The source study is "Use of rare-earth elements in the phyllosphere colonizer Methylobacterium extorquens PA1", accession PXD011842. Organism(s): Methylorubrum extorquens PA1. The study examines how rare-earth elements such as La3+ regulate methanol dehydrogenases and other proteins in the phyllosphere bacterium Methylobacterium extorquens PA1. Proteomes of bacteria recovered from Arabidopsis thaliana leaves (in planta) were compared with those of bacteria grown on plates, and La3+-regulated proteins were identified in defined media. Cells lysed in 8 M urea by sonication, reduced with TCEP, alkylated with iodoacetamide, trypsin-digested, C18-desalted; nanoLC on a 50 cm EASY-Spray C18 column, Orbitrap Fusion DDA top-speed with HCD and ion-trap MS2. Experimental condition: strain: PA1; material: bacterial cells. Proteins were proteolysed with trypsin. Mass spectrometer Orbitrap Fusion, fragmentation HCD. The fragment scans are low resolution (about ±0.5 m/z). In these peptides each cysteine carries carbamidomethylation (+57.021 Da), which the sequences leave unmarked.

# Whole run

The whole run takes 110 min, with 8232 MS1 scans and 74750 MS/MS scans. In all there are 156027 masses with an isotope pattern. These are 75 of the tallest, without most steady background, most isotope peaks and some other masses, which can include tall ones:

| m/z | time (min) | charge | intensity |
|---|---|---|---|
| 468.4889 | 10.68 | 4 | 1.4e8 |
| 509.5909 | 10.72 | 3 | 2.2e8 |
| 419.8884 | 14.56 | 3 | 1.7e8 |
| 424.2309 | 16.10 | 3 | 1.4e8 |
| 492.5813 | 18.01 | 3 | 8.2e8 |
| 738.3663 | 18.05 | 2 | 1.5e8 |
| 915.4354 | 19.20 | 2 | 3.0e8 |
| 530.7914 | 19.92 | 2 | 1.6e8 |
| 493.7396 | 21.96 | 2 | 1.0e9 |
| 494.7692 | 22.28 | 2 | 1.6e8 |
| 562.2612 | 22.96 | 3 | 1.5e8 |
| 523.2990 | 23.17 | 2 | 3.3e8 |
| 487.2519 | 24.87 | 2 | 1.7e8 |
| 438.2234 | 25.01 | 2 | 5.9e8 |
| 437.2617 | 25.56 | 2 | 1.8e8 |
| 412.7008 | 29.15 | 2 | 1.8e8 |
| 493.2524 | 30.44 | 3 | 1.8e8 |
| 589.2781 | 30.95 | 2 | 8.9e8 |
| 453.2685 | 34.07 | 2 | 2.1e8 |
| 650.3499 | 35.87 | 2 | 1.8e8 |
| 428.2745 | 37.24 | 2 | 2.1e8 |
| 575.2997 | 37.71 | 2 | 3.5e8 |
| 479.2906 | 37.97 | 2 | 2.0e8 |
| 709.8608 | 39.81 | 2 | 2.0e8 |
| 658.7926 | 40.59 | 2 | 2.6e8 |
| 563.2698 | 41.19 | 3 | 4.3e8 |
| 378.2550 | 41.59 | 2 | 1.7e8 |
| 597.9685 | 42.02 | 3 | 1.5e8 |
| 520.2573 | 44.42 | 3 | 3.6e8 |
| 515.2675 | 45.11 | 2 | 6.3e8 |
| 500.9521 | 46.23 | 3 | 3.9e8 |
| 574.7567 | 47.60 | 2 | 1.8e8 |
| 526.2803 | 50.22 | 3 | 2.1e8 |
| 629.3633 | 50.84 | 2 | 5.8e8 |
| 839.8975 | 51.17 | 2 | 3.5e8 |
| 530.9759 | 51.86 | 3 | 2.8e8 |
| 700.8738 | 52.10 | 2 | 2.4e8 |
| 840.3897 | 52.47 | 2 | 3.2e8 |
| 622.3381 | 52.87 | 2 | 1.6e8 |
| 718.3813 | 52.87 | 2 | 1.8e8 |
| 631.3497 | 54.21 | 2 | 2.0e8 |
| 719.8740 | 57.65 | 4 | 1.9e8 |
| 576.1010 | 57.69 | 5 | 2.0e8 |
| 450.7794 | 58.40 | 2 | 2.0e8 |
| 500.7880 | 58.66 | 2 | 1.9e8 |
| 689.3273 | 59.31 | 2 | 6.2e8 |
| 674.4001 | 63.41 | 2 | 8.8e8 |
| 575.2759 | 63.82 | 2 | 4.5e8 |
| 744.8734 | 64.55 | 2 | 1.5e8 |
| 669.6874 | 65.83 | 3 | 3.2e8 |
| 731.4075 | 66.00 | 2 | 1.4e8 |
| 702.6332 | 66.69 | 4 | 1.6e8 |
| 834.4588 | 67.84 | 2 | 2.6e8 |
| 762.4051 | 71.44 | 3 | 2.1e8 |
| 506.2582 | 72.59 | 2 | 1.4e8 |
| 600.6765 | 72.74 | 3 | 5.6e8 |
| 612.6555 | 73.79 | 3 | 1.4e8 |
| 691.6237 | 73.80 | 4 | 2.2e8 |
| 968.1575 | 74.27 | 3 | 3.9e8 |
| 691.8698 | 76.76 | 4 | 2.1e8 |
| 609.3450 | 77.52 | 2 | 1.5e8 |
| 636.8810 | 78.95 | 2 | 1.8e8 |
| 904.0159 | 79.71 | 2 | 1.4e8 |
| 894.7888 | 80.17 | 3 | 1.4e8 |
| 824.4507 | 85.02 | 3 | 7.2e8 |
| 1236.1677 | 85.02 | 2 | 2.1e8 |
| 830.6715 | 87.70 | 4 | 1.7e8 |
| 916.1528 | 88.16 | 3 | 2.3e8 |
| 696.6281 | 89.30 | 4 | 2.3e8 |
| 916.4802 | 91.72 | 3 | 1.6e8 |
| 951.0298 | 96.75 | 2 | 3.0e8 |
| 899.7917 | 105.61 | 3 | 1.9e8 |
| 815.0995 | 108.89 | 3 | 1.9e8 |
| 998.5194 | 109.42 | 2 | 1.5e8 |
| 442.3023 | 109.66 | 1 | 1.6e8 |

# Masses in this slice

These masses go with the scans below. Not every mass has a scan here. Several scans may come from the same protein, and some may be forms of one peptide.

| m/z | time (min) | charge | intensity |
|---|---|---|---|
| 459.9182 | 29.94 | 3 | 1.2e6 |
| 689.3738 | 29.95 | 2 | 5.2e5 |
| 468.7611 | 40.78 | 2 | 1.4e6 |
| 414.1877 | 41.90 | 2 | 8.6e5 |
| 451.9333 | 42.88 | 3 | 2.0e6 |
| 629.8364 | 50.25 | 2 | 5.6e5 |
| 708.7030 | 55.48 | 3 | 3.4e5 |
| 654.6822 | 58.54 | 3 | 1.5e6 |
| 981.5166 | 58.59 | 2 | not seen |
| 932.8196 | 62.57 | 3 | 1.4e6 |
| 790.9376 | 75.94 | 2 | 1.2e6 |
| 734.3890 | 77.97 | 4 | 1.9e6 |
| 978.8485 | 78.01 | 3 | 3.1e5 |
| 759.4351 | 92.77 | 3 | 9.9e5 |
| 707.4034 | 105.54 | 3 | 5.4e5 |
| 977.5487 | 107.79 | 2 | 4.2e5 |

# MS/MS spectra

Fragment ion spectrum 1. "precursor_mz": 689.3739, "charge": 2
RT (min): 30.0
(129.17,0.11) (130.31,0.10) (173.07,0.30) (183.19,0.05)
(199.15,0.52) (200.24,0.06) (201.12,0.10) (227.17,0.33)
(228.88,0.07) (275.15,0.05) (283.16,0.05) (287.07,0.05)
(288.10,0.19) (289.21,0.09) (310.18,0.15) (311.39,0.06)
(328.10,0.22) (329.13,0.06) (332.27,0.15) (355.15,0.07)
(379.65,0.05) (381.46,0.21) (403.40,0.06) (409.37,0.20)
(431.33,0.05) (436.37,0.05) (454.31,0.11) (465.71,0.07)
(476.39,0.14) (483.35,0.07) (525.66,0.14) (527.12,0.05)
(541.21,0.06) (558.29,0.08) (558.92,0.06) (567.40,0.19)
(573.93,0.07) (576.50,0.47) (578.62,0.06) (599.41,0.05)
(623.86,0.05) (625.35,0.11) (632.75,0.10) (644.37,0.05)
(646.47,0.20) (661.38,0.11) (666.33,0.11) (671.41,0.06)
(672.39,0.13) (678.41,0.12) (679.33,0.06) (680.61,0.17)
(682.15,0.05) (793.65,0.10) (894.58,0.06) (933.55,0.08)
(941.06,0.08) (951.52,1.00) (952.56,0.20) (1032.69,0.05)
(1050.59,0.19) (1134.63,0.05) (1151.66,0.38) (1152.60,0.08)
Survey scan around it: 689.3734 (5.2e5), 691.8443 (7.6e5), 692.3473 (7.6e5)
Best hit: LLTVGTDCSVGKK
Confidence: 99%
From: EBNA-1 nuclear protein (TK0001_3127, A0A2N9AR03, Methylorubrum extorquens)
Ions assigned: 129.17 is y1-H2O | 199.15 is a2 | 227.17 is b2 | 275.15 is y2 | 310.18 is b3-H2O | 332.27 is y3 | 409.37 is b4-H2O | 431.33 is y4 | 476.39 is y9^2 | 567.40 is b6-H2O | 576.50 is y11^2 | 623.86 is y12-H2O^2 | 661.38 is y6-NH3 | 672.39 is a7 | 678.41 is y6 | 679.33 is y6 isotope | 680.61 is precursor-H2O^2 | 894.58 is y8 | 933.55 is y9-H2O | 951.52 is y9 | 952.56 is y9 isotope | 1032.69 is y10-H2O | 1050.59 is y10 | 1134.63 is y11-NH3 | 1151.66 is y11 | 1152.60 is y11 isotope

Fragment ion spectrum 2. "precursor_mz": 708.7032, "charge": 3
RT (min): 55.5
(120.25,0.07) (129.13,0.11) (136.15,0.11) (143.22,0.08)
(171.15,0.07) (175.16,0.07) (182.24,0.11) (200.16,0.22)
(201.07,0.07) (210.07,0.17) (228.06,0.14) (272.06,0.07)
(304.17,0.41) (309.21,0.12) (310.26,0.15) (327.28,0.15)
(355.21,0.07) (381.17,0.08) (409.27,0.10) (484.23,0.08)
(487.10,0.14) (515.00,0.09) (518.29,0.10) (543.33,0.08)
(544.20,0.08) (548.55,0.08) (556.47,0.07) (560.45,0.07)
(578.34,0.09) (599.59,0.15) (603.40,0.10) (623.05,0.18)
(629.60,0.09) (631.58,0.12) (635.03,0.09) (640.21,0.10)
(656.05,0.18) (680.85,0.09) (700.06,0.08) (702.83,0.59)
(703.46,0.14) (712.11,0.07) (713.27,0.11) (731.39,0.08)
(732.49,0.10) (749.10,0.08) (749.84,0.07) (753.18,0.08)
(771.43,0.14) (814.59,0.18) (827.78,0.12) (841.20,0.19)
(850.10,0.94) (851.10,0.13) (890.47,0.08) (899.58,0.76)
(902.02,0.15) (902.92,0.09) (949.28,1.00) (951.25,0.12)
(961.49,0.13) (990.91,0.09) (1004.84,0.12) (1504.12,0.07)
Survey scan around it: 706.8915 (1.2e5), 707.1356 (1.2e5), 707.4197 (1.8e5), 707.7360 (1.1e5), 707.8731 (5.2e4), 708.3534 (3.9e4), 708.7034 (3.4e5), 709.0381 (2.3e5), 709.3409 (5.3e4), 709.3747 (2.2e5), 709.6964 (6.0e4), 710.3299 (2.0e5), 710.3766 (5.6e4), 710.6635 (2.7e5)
Best hit: QVVVASDRPPTELEALDER
Confidence: 99%
From: Chromosomal replication initiator protein DnaA (dnaA, A0AAX3WHE8, Methylorubrum extorquens)
Ions assigned: 175.16 is y1 | 200.16 is a2 | 210.07 is b2-H2O or y3^2 | 228.06 is b2 | 304.17 is y2 | 309.21 is b3-H2O | 310.26 is b3-NH3 | 327.28 is b3 | 409.27 is b4-NH3 | 543.33 is y14^3 | 556.47 is a6 | 603.40 is y5 | 631.58 is b12-H2O^2 | 640.21 is b12^2 | 702.83 is precursor-H2O^3 | 713.27 is y12^2 | 732.49 is y6 | 814.59 is y14^2 | 850.10 is y15^2 | 890.47 is y16-H2O^2 | 899.58 is y16^2 | 902.02 is b17-H2O^2 | 949.28 is y17^2

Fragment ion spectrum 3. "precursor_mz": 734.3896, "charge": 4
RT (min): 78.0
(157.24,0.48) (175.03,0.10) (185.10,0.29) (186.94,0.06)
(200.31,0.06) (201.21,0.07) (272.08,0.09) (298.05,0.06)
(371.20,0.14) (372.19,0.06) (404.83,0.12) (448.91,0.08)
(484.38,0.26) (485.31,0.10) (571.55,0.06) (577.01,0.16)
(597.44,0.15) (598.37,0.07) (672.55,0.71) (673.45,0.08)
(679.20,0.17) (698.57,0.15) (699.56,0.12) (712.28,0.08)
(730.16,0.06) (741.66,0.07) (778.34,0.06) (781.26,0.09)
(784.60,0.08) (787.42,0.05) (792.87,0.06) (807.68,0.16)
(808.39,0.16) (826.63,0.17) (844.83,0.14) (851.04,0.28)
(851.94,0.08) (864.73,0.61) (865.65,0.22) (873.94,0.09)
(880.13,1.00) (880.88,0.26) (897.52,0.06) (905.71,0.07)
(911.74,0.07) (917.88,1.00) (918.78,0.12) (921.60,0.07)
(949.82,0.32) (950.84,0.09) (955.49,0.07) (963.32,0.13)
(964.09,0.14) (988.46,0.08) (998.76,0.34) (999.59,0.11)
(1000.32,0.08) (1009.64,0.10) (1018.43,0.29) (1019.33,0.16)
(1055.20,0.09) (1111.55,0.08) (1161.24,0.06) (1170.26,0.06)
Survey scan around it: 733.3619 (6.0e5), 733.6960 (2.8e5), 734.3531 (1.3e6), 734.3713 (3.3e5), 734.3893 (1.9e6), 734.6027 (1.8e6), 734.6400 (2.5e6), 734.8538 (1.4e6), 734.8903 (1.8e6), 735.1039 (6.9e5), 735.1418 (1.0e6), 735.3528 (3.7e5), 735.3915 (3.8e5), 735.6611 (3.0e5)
Best hit: ALLSEAESVHGLPATDPVRFGVEGIVDR
Confidence: 99%
From: EBNA-1 nuclear protein (TK0001_3127, A0A2N9AR03, Methylorubrum extorquens)
Ions assigned: 157.24 is a2 or y1-H2O | 175.03 is y1 | 185.10 is b2 | 272.08 is y2-H2O | 298.05 is b3 | 371.20 is y3-H2O | 484.38 is y4-H2O | 485.31 is y4-H2O isotope | 577.01 is y16^3 | 672.55 is y12^2 | 679.20 is y19^3 or b14-H2O^2 | 712.28 is y20^3 | 787.42 is y7 | 851.04 is y24^3 | 864.73 is y16^2 | 880.13 is y25^3 | 917.88 is y26^3 | 949.82 is y18^2 | 955.49 is y27^3 | 1018.43 is y19^2 | 1111.55 is y21^2

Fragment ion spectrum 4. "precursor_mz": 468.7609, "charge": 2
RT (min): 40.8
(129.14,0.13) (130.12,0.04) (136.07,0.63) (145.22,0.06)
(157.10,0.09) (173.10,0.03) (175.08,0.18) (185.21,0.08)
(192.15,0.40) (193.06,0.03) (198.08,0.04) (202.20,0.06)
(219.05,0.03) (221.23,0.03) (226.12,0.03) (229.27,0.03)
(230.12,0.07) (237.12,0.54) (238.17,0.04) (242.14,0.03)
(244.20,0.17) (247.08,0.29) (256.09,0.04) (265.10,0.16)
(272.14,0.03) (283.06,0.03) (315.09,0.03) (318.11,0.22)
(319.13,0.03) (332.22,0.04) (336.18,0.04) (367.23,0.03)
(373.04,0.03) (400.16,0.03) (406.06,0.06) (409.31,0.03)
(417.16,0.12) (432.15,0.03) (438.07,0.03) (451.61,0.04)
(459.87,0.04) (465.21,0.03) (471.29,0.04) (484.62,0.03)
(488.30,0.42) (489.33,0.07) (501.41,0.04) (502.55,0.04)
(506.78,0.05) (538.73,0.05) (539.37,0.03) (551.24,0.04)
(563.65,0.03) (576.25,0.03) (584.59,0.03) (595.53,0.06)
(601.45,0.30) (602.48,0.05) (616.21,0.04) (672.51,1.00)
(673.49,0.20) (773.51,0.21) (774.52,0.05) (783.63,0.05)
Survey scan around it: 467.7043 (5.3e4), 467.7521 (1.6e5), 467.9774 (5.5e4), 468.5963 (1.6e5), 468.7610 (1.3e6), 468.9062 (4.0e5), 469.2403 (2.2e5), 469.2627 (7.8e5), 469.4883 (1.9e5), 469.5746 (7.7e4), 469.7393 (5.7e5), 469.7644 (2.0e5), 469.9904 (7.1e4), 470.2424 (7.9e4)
Best hit: YTALALER
Confidence: 99%
From: EBNA-1 nuclear protein (TK0001_3127, A0A2N9AR03, Methylorubrum extorquens)
Ions assigned: 157.10 is y1-H2O | 175.08 is y1 | 237.12 is a2 | 247.08 is b2-H2O | 265.10 is b2 | 318.11 is b3-H2O | 336.18 is b3 | 417.16 is y3 | 471.29 is y4-NH3 | 488.30 is y4 | 489.33 is y4 isotope | 601.45 is y5 | 602.48 is y5 isotope | 672.51 is y6 | 673.49 is y6 isotope | 773.51 is y7 | 774.52 is y7 isotope

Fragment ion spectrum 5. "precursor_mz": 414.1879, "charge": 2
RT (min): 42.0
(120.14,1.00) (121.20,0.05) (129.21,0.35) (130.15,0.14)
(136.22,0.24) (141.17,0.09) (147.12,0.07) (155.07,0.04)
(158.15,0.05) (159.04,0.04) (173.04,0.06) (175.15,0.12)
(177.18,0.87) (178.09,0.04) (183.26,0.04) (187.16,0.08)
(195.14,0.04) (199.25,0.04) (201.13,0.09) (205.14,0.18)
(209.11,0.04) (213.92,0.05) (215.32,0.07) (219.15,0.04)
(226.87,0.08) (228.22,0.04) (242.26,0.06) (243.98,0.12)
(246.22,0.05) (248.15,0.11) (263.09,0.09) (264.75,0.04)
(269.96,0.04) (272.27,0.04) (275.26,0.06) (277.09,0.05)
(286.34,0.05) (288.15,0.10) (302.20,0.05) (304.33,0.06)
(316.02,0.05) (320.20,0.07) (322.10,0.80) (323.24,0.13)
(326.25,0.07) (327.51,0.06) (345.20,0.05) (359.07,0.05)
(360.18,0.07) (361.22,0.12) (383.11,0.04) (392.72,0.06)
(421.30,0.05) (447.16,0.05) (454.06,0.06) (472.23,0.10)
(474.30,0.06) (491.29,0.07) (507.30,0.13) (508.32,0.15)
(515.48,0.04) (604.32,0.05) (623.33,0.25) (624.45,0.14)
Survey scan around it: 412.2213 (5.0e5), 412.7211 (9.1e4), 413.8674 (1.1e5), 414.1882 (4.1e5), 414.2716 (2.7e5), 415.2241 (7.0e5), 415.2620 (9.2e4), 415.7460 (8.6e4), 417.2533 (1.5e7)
Best hit: GFDADFR
Confidence: 30%
From: EBNA-1 nuclear protein (TK0001_3127, A0A2N9AR03, Methylorubrum extorquens), if the peptide is right
Ions assigned: 120.14 is imm. F | 158.15 is y1-NH3 | 175.15 is y1 | 177.18 is a2 | 187.16 is b2-H2O | 205.14 is b2 | 302.20 is b3-H2O | 320.20 is b3 | 322.10 is y2 | 491.29 is y4-NH3 | 508.32 is y4 | 623.33 is y5

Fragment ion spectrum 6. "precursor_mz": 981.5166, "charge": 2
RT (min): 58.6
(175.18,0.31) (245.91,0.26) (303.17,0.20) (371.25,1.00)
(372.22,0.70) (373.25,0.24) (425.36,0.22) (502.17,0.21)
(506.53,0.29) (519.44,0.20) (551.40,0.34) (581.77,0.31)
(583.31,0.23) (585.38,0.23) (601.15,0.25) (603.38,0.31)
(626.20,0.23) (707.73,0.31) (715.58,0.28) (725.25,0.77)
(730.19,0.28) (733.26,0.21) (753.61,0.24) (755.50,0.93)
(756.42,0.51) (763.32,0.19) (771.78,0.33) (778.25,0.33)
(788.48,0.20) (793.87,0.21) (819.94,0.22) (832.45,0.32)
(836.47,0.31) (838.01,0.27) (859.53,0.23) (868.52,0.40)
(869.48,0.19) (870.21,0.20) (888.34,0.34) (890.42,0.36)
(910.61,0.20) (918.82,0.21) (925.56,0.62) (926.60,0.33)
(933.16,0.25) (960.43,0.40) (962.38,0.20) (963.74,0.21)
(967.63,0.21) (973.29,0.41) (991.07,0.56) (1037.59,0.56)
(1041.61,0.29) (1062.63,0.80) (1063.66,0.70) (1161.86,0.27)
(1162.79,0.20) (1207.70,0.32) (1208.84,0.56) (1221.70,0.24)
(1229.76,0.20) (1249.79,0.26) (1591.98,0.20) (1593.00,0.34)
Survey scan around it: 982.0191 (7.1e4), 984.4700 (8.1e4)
Best hit: ALLSEAESVHGLPATDPVR
Confidence: 99%
From: EBNA-1 nuclear protein (TK0001_3127, A0A2N9AR03, Methylorubrum extorquens)
Ions assigned: 175.18 is y1 | 371.25 is y3 | 519.44 is b10^2 | 581.77 is y11^2 | 585.38 is b6 | 725.25 is y14^2 | 755.50 is y7 | 756.42 is y7 isotope | 868.52 is y8 | 869.48 is y8 isotope | 925.56 is y9 | 926.60 is y9 isotope | 1037.59 is b10 | 1062.63 is y10 | 1161.86 is y11 | 1162.79 is y11 isotope | 1207.70 is b12 | 1591.98 is b16

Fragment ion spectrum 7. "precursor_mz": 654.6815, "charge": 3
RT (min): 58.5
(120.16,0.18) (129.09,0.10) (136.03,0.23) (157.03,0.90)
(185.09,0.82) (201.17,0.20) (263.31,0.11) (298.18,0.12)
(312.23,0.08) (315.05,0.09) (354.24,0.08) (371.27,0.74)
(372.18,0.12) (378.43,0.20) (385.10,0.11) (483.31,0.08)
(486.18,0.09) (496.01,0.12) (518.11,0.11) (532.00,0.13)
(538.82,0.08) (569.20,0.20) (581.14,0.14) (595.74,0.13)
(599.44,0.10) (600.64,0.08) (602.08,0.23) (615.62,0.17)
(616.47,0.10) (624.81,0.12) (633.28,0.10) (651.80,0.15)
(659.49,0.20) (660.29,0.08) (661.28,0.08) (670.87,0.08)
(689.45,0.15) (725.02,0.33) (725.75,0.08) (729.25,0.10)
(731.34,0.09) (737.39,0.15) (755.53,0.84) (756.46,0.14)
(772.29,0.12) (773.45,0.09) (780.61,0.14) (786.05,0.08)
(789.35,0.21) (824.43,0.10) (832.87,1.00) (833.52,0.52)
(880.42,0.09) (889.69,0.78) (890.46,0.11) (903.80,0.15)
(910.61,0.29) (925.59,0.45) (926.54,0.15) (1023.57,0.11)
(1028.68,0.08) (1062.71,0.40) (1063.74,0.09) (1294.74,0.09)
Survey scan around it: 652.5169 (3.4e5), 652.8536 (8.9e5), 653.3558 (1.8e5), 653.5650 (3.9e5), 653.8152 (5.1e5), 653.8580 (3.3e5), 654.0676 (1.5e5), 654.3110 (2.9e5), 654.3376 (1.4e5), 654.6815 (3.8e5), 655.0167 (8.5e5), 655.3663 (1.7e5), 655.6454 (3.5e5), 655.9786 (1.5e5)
The same neutral mass as scan 6, at another charge and at about the same time. Shared peaks include scan 6's y3, y7, y9, y10 and y14^2.
Best hit: ALLSEAESVHGLPATDPVR
Confidence: 99%
From: EBNA-1 nuclear protein (TK0001_3127, A0A2N9AR03, Methylorubrum extorquens)
Ions assigned: 157.03 is a2 or y1-H2O | 185.09 is b2 | 298.18 is b3 | 354.24 is y3-NH3 | 371.27 is y3 | 372.18 is y3 isotope | 378.43 is y7^2 | 486.18 is y4 | 532.00 is y10^2 | 538.82 is b11-H2O^2 | 624.81 is y12^2 | 689.45 is y13^2 | 725.02 is y14^2 | 737.39 is y7-H2O | 755.53 is y7 | 756.46 is y7 isotope | 789.35 is y15^2 | 832.87 is y16^2 | 889.69 is y17^2 | 925.59 is y9 | 926.54 is y9 isotope | 1062.71 is y10 | 1063.74 is y10 isotope

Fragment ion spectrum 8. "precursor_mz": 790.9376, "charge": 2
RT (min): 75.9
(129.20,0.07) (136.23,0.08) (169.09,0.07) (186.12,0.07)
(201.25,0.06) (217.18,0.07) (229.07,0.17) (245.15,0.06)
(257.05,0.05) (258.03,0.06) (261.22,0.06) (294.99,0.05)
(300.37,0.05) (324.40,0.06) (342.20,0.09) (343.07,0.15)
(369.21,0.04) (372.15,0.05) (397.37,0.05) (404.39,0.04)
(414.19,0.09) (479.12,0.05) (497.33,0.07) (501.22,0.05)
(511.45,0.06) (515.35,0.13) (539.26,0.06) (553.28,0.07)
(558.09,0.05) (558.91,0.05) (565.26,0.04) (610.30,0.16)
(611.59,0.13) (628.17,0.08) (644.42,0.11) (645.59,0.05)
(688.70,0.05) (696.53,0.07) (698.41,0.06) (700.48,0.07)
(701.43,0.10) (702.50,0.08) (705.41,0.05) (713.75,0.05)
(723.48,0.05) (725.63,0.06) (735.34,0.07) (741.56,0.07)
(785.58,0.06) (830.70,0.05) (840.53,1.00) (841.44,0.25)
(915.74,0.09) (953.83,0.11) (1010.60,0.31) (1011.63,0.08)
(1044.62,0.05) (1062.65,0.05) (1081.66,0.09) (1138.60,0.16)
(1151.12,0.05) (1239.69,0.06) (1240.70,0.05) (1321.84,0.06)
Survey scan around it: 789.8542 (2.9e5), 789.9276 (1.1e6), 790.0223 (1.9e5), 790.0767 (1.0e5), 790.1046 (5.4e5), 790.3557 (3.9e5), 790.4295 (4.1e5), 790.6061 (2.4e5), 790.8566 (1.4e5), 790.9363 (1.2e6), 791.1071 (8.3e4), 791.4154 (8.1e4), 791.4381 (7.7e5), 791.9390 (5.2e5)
Best hit: DLLTGAGLPVETAPAR
Confidence: 99%
From: Nucleoside triphosphate pyrophosphatase (maf, A0AAX3WJJ6, Methylorubrum extorquens)
Ions assigned: 201.25 is a2 | 229.07 is b2 | 324.40 is b3-H2O | 342.20 is b3 | 343.07 is y3 | 397.37 is y4-NH3 | 414.19 is y4 | 515.35 is y5 | 553.28 is b6-H2O | 610.30 is b7-H2O | 611.59 is y13-H2O^2 | 628.17 is b7 | 644.42 is y6 | 645.59 is y6 isotope | 723.48 is b8-H2O | 741.56 is b8 | 840.53 is y8 | 841.44 is y8 isotope | 953.83 is y9 | 1010.60 is y10 | 1011.63 is y10 isotope | 1081.66 is y11 | 1138.60 is y12 | 1239.69 is y13 | 1240.70 is y13 isotope

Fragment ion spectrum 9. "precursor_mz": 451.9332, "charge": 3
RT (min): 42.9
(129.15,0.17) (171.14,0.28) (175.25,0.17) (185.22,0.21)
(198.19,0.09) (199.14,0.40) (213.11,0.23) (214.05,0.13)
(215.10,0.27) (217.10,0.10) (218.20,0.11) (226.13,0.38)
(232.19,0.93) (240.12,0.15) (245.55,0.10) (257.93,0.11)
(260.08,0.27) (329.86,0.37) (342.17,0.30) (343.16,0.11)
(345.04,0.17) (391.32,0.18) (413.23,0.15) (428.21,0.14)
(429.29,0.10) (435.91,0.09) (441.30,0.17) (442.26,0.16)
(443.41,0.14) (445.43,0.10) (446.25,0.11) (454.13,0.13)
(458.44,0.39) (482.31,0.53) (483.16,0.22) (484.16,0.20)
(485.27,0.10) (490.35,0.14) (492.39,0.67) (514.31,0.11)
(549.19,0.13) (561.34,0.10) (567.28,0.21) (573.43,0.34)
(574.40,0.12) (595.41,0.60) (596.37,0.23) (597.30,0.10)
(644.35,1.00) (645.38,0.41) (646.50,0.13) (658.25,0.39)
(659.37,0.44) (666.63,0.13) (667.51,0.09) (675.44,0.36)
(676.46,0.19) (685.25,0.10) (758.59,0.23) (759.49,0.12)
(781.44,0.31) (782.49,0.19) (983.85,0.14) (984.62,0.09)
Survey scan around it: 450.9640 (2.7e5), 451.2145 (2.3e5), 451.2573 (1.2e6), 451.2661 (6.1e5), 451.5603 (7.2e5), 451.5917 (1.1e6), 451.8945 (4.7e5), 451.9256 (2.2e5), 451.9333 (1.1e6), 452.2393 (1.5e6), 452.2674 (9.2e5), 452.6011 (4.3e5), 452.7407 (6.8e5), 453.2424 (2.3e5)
Best hit: LGSIPQIAEAAKR
Confidence: 99%
From: EBNA-1 nuclear protein (TK0001_3127, A0A2N9AR03, Methylorubrum extorquens)
Ions assigned: 171.14 is b2 | 175.25 is y1 | 240.12 is b3-H2O | 445.43 is y4 | 492.39 is y9^2 | 549.19 is y10^2 | 758.59 is y7 | 759.49 is y7 isotope

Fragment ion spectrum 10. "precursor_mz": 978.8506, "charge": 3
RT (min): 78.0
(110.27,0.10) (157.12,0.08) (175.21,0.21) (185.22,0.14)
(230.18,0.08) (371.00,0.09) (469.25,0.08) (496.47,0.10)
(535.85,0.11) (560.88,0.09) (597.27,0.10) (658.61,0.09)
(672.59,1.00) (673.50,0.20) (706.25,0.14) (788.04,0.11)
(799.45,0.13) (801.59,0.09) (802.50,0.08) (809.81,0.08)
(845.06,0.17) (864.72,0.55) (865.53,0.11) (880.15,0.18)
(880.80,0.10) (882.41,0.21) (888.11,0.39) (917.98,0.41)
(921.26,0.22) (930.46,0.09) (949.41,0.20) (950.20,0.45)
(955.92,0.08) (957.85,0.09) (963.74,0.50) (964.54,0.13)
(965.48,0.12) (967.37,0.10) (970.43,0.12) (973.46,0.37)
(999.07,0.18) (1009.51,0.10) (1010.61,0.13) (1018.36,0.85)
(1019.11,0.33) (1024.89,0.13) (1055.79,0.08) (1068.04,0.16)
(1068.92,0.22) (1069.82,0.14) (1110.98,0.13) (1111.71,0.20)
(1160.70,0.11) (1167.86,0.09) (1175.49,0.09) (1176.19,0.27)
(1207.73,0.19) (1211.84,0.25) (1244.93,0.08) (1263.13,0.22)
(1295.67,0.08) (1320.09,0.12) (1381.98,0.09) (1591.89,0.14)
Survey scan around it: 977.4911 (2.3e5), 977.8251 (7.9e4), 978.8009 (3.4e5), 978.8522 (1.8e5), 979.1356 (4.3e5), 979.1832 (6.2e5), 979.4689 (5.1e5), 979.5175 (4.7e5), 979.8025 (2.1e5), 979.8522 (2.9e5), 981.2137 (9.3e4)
Same neutral mass as scan 3, at another charge and at about the same time. The peaks in common include that scan's b2, y1, y12^2, y16^2, y19^2 and y25^3.
Best hit: ALLSEAESVHGLPATDPVRFGVEGIVDR
Confidence: 90%
From: EBNA-1 nuclear protein (TK0001_3127, A0A2N9AR03, Methylorubrum extorquens)
Ions assigned: 110.27 is imm. H | 157.12 is a2 or y1-H2O | 175.21 is y1 | 185.22 is b2 | 496.47 is y9^2 or b5-H2O | 672.59 is y12^2 | 801.59 is b8 | 845.06 is b17^2 | 864.72 is y16^2 | 880.15 is y25^3 | 921.26 is y17^2 | 949.41 is y18^2 or y27-H2O^3 | 963.74 is b19-H2O^2 | 1018.36 is y19^2 | 1068.04 is y20^2 | 1110.98 is y21^2 | 1175.49 is y22^2 | 1207.73 is b12 | 1591.89 is b16

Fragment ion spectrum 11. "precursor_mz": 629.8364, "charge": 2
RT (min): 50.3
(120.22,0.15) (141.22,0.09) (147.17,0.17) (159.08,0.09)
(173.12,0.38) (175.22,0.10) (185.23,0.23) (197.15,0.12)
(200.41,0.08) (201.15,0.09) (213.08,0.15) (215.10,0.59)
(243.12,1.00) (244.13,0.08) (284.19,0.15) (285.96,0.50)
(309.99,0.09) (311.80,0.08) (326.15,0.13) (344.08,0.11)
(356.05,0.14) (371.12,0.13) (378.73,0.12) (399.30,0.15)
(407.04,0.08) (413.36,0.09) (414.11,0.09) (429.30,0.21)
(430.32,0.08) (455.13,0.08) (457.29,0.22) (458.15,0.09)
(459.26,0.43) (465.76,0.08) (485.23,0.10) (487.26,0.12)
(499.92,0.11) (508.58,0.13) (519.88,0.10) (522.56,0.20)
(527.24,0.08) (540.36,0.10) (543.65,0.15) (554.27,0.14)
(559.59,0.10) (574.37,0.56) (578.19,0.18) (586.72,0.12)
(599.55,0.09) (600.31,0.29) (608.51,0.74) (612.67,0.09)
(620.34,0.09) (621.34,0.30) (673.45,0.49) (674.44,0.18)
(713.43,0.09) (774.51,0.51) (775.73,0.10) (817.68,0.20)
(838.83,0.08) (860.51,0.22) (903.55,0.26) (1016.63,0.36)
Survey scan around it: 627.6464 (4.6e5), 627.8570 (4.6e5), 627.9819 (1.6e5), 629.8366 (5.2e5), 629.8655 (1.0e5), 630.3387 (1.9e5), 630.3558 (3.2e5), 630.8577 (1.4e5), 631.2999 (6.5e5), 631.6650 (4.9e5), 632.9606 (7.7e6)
Best hit: LELETVDGGVAR
Confidence: 99%
From: Chromosomal replication initiator protein DnaA (dnaA, A0AAX3WHE8, Methylorubrum extorquens)
Ions assigned: 175.22 is y1 | 215.10 is a2 | 243.12 is b2 | 457.29 is a4 | 459.26 is y5 | 485.23 is b4 | 574.37 is y6 | 673.45 is y7 | 674.44 is y7 isotope | 774.51 is y8 | 903.55 is y9 | 1016.63 is y10

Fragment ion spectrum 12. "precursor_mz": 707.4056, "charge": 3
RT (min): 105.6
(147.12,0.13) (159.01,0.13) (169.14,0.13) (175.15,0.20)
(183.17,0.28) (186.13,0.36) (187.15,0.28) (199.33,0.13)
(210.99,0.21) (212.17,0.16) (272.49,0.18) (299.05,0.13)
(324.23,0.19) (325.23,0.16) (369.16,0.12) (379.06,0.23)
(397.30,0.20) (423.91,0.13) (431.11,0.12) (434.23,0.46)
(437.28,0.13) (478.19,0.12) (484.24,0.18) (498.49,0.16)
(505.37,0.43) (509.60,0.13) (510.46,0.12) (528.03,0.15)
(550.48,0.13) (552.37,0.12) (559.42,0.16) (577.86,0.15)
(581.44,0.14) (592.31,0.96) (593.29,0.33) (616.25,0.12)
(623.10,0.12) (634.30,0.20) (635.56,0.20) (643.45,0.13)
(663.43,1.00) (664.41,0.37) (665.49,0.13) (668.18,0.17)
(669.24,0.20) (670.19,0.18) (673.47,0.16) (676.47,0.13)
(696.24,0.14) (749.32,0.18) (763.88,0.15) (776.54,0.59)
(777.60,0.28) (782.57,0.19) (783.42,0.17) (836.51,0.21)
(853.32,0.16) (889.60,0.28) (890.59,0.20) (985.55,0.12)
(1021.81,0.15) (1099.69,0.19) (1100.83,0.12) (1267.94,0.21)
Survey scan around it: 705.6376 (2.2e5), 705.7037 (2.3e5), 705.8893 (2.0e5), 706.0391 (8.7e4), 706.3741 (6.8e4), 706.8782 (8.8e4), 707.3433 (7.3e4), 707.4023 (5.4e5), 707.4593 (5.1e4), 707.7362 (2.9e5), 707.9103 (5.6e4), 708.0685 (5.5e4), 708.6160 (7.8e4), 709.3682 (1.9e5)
Best hit: NASPLWLAPAPLLLASASATR
Confidence: 90%
From: Nucleoside triphosphate pyrophosphatase (maf, A0AAX3WJJ6, Methylorubrum extorquens)
Ions assigned: 159.01 is imm. W | 169.14 is b2-NH3 | 175.15 is y1 | 186.13 is b2 | 434.23 is y4 | 505.37 is y5 | 550.48 is y11^2 | 592.31 is y6 | 593.29 is y6 isotope | 634.30 is y13^2 | 663.43 is y7 | 664.41 is y7 isotope | 776.54 is y8 | 777.60 is y8 isotope | 782.57 is b7 | 836.51 is b8-NH3 | 889.60 is y9 | 890.59 is y9 isotope | 1099.69 is y11 | 1100.83 is y11 isotope | 1267.94 is y13

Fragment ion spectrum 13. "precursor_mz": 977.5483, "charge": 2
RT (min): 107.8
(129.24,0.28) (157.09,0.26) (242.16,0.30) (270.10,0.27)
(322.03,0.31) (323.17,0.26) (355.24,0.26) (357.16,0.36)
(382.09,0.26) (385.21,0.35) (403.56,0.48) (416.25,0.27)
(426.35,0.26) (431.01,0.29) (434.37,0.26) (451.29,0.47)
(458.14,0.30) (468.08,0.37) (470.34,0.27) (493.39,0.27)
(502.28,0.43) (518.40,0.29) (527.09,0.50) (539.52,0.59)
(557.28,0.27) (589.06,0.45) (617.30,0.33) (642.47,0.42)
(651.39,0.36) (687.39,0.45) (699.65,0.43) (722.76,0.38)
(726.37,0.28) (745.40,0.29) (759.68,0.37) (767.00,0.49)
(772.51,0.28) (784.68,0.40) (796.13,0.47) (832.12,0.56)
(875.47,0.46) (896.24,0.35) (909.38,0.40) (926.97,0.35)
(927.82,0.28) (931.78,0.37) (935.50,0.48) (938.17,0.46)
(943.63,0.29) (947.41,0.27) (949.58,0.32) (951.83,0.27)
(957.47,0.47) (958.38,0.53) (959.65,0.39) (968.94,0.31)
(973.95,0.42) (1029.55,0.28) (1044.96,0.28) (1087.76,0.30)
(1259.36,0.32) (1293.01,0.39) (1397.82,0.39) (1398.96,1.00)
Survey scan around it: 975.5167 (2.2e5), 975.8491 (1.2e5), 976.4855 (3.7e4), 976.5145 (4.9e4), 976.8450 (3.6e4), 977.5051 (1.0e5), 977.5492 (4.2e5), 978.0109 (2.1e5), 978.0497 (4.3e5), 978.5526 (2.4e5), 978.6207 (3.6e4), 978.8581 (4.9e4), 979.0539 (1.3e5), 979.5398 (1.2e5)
Best hit: GVEASLPTIQEVIDLTIR
Confidence: 80%
From: EBNA-1 nuclear protein (TK0001_3127, A0A2N9AR03, Methylorubrum extorquens), if the peptide is right
Ions assigned: 129.24 is a2 | 157.09 is b2 | 270.10 is y2-H2O | 357.16 is b4 | 416.25 is a5 | 426.35 is b5-H2O | 502.28 is y4 | 557.28 is b6 | 617.30 is y5 | 699.65 is y12^2 | 958.38 is y8 | 968.94 is precursor-H2O^2 | 1397.82 is y12

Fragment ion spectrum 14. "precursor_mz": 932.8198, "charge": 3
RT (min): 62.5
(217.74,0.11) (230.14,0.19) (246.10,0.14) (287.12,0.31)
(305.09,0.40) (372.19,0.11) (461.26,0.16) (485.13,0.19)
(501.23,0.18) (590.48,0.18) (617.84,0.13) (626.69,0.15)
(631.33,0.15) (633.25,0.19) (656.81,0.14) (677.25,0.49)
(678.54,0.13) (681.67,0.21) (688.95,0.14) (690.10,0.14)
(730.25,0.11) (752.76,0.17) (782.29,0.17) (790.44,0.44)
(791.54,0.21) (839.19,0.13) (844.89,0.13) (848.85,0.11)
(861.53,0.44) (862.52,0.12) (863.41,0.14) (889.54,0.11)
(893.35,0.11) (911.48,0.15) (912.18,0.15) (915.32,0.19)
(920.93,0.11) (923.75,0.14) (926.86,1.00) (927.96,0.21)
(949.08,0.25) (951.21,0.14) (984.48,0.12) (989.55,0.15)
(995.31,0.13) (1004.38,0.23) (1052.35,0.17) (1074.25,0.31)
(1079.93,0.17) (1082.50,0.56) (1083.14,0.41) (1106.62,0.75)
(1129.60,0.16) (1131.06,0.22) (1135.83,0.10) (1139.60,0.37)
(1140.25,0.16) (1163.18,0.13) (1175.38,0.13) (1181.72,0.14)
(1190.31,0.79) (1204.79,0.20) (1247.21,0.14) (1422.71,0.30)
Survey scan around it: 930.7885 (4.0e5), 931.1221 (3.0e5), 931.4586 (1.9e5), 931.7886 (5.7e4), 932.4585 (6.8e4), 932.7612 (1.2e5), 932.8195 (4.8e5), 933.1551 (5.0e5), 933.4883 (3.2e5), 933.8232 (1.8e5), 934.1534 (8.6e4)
Best hit: CGSLTNPGIRPVGIAVNTQALSESQAR
Confidence: 99%
From: EBNA-1 nuclear protein (TK0001_3127, A0A2N9AR03, Methylorubrum extorquens)
Ions assigned: 246.10 is y2 | 287.12 is b3-H2O | 305.09 is b3 | 461.26 is y4 | 501.23 is b5-H2O | 633.25 is b6 | 677.25 is y6 | 730.25 is b7 | 790.44 is y7 | 791.54 is y7 isotope | 861.53 is y8 | 862.52 is y8 isotope | 926.86 is precursor-H2O^3 | 949.08 is y18^2 | 989.55 is y9 | 1082.50 is y21^2 | 1139.60 is y22^2 | 1190.31 is y23^2 | 1422.71 is b14

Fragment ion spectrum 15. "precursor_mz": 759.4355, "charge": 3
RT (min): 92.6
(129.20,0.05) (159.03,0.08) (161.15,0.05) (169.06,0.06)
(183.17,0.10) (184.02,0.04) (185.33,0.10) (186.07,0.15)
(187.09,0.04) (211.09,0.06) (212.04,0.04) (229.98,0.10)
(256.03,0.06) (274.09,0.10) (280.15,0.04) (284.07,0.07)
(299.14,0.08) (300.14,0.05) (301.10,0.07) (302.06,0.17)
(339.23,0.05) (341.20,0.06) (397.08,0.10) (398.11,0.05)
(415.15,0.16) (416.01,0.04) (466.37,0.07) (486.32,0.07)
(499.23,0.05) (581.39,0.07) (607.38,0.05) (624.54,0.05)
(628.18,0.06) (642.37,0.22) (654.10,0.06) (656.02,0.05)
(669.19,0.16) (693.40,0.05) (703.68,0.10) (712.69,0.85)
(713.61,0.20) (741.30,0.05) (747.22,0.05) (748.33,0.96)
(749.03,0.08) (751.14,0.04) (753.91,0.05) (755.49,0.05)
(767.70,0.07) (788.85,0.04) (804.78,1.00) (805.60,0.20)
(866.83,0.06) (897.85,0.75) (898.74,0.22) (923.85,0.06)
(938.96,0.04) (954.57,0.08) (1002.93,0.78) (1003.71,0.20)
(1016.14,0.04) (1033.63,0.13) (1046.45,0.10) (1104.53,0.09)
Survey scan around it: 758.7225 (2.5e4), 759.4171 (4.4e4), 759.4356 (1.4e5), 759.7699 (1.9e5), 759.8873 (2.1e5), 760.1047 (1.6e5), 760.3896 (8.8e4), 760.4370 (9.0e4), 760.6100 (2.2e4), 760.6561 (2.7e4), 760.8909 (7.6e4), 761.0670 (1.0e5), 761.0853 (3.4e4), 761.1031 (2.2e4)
Compared with scan 12, the neutral mass is about 156.09 Da heavier. The peaks in common include that scan's b2. Moved by the same mass, divided by the ion's charge: scan 12's y6 to 748.33 (y7 here), y13^2 to 712.69 (y14^2 here).
Best hit: NASPLWLAPAPLLLASASATRR
Confidence: 90%
From: Nucleoside triphosphate pyrophosphatase (maf, A0AAX3WJJ6, Methylorubrum extorquens)
Ions assigned: 159.03 is imm. W | 169.06 is b2-NH3 | 186.07 is b2 | 256.03 is b3-NH3 | 415.15 is y3-NH3 | 416.01 is y3-NH3 isotope | 486.32 is y4-NH3 | 669.19 is b6 | 712.69 is y14^2 | 748.33 is y7 | 804.78 is y16^2 | 897.85 is y17^2 | 1002.93 is y19^2 | 1046.45 is y20^2

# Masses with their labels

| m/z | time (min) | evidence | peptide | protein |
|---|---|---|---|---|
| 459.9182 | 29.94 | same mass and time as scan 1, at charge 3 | LLTVGTDCSVGKK | EBNA-1 nuclear protein (A0A2N9AR03) |
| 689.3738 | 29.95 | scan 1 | LLTVGTDCSVGKK | EBNA-1 nuclear protein (A0A2N9AR03) |
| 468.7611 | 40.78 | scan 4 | YTALALER | EBNA-1 nuclear protein (A0A2N9AR03) |
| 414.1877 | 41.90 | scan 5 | GFDADFR (only a guess) | EBNA-1 nuclear protein (A0A2N9AR03), if the peptide is right |
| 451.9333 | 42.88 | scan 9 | LGSIPQIAEAAKR | EBNA-1 nuclear protein (A0A2N9AR03) |
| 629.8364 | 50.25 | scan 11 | LELETVDGGVAR | dnaA |
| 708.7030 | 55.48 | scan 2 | QVVVASDRPPTELEALDER | dnaA |
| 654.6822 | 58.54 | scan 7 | ALLSEAESVHGLPATDPVR | EBNA-1 nuclear protein (A0A2N9AR03) |
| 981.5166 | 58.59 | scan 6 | ALLSEAESVHGLPATDPVR | EBNA-1 nuclear protein (A0A2N9AR03) |
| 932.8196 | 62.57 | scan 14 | CGSLTNPGIRPVGIAVNTQALSESQAR | EBNA-1 nuclear protein (A0A2N9AR03) |
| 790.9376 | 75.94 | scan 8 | DLLTGAGLPVETAPAR | maf |
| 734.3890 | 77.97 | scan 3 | ALLSEAESVHGLPATDPVRFGVEGIVDR | EBNA-1 nuclear protein (A0A2N9AR03) |
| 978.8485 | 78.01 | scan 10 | ALLSEAESVHGLPATDPVRFGVEGIVDR | EBNA-1 nuclear protein (A0A2N9AR03) |
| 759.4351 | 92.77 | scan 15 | NASPLWLAPAPLLLASASATRR | maf |
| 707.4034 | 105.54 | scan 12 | NASPLWLAPAPLLLASASATR | maf |
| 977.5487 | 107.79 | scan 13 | GVEASLPTIQEVIDLTIR (uncertain) | EBNA-1 nuclear protein (A0A2N9AR03), if the peptide is right |

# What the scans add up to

- Scans 1, 3, 4, 6, 7, 9, 10 and 14: 6 peptides of EBNA-1 nuclear protein (TK0001_3127, A0A2N9AR03, Methylorubrum extorquens). These scans cover residues 102-114, 142-162 and 275-329 of its 336 residues. Scans 5 and 13 may belong here too.
- Scans 2 and 11: 2 peptides of Chromosomal replication initiator protein DnaA (dnaA, A0AAX3WHE8, Methylorubrum extorquens). These scans cover residues 48-59 and 291-309 of its 501 residues.
- Scans 8, 12 and 15: 3 peptides of Nucleoside triphosphate pyrophosphatase (maf, A0AAX3WJJ6, Methylorubrum extorquens). These scans cover residues 2-39 of its 204 residues.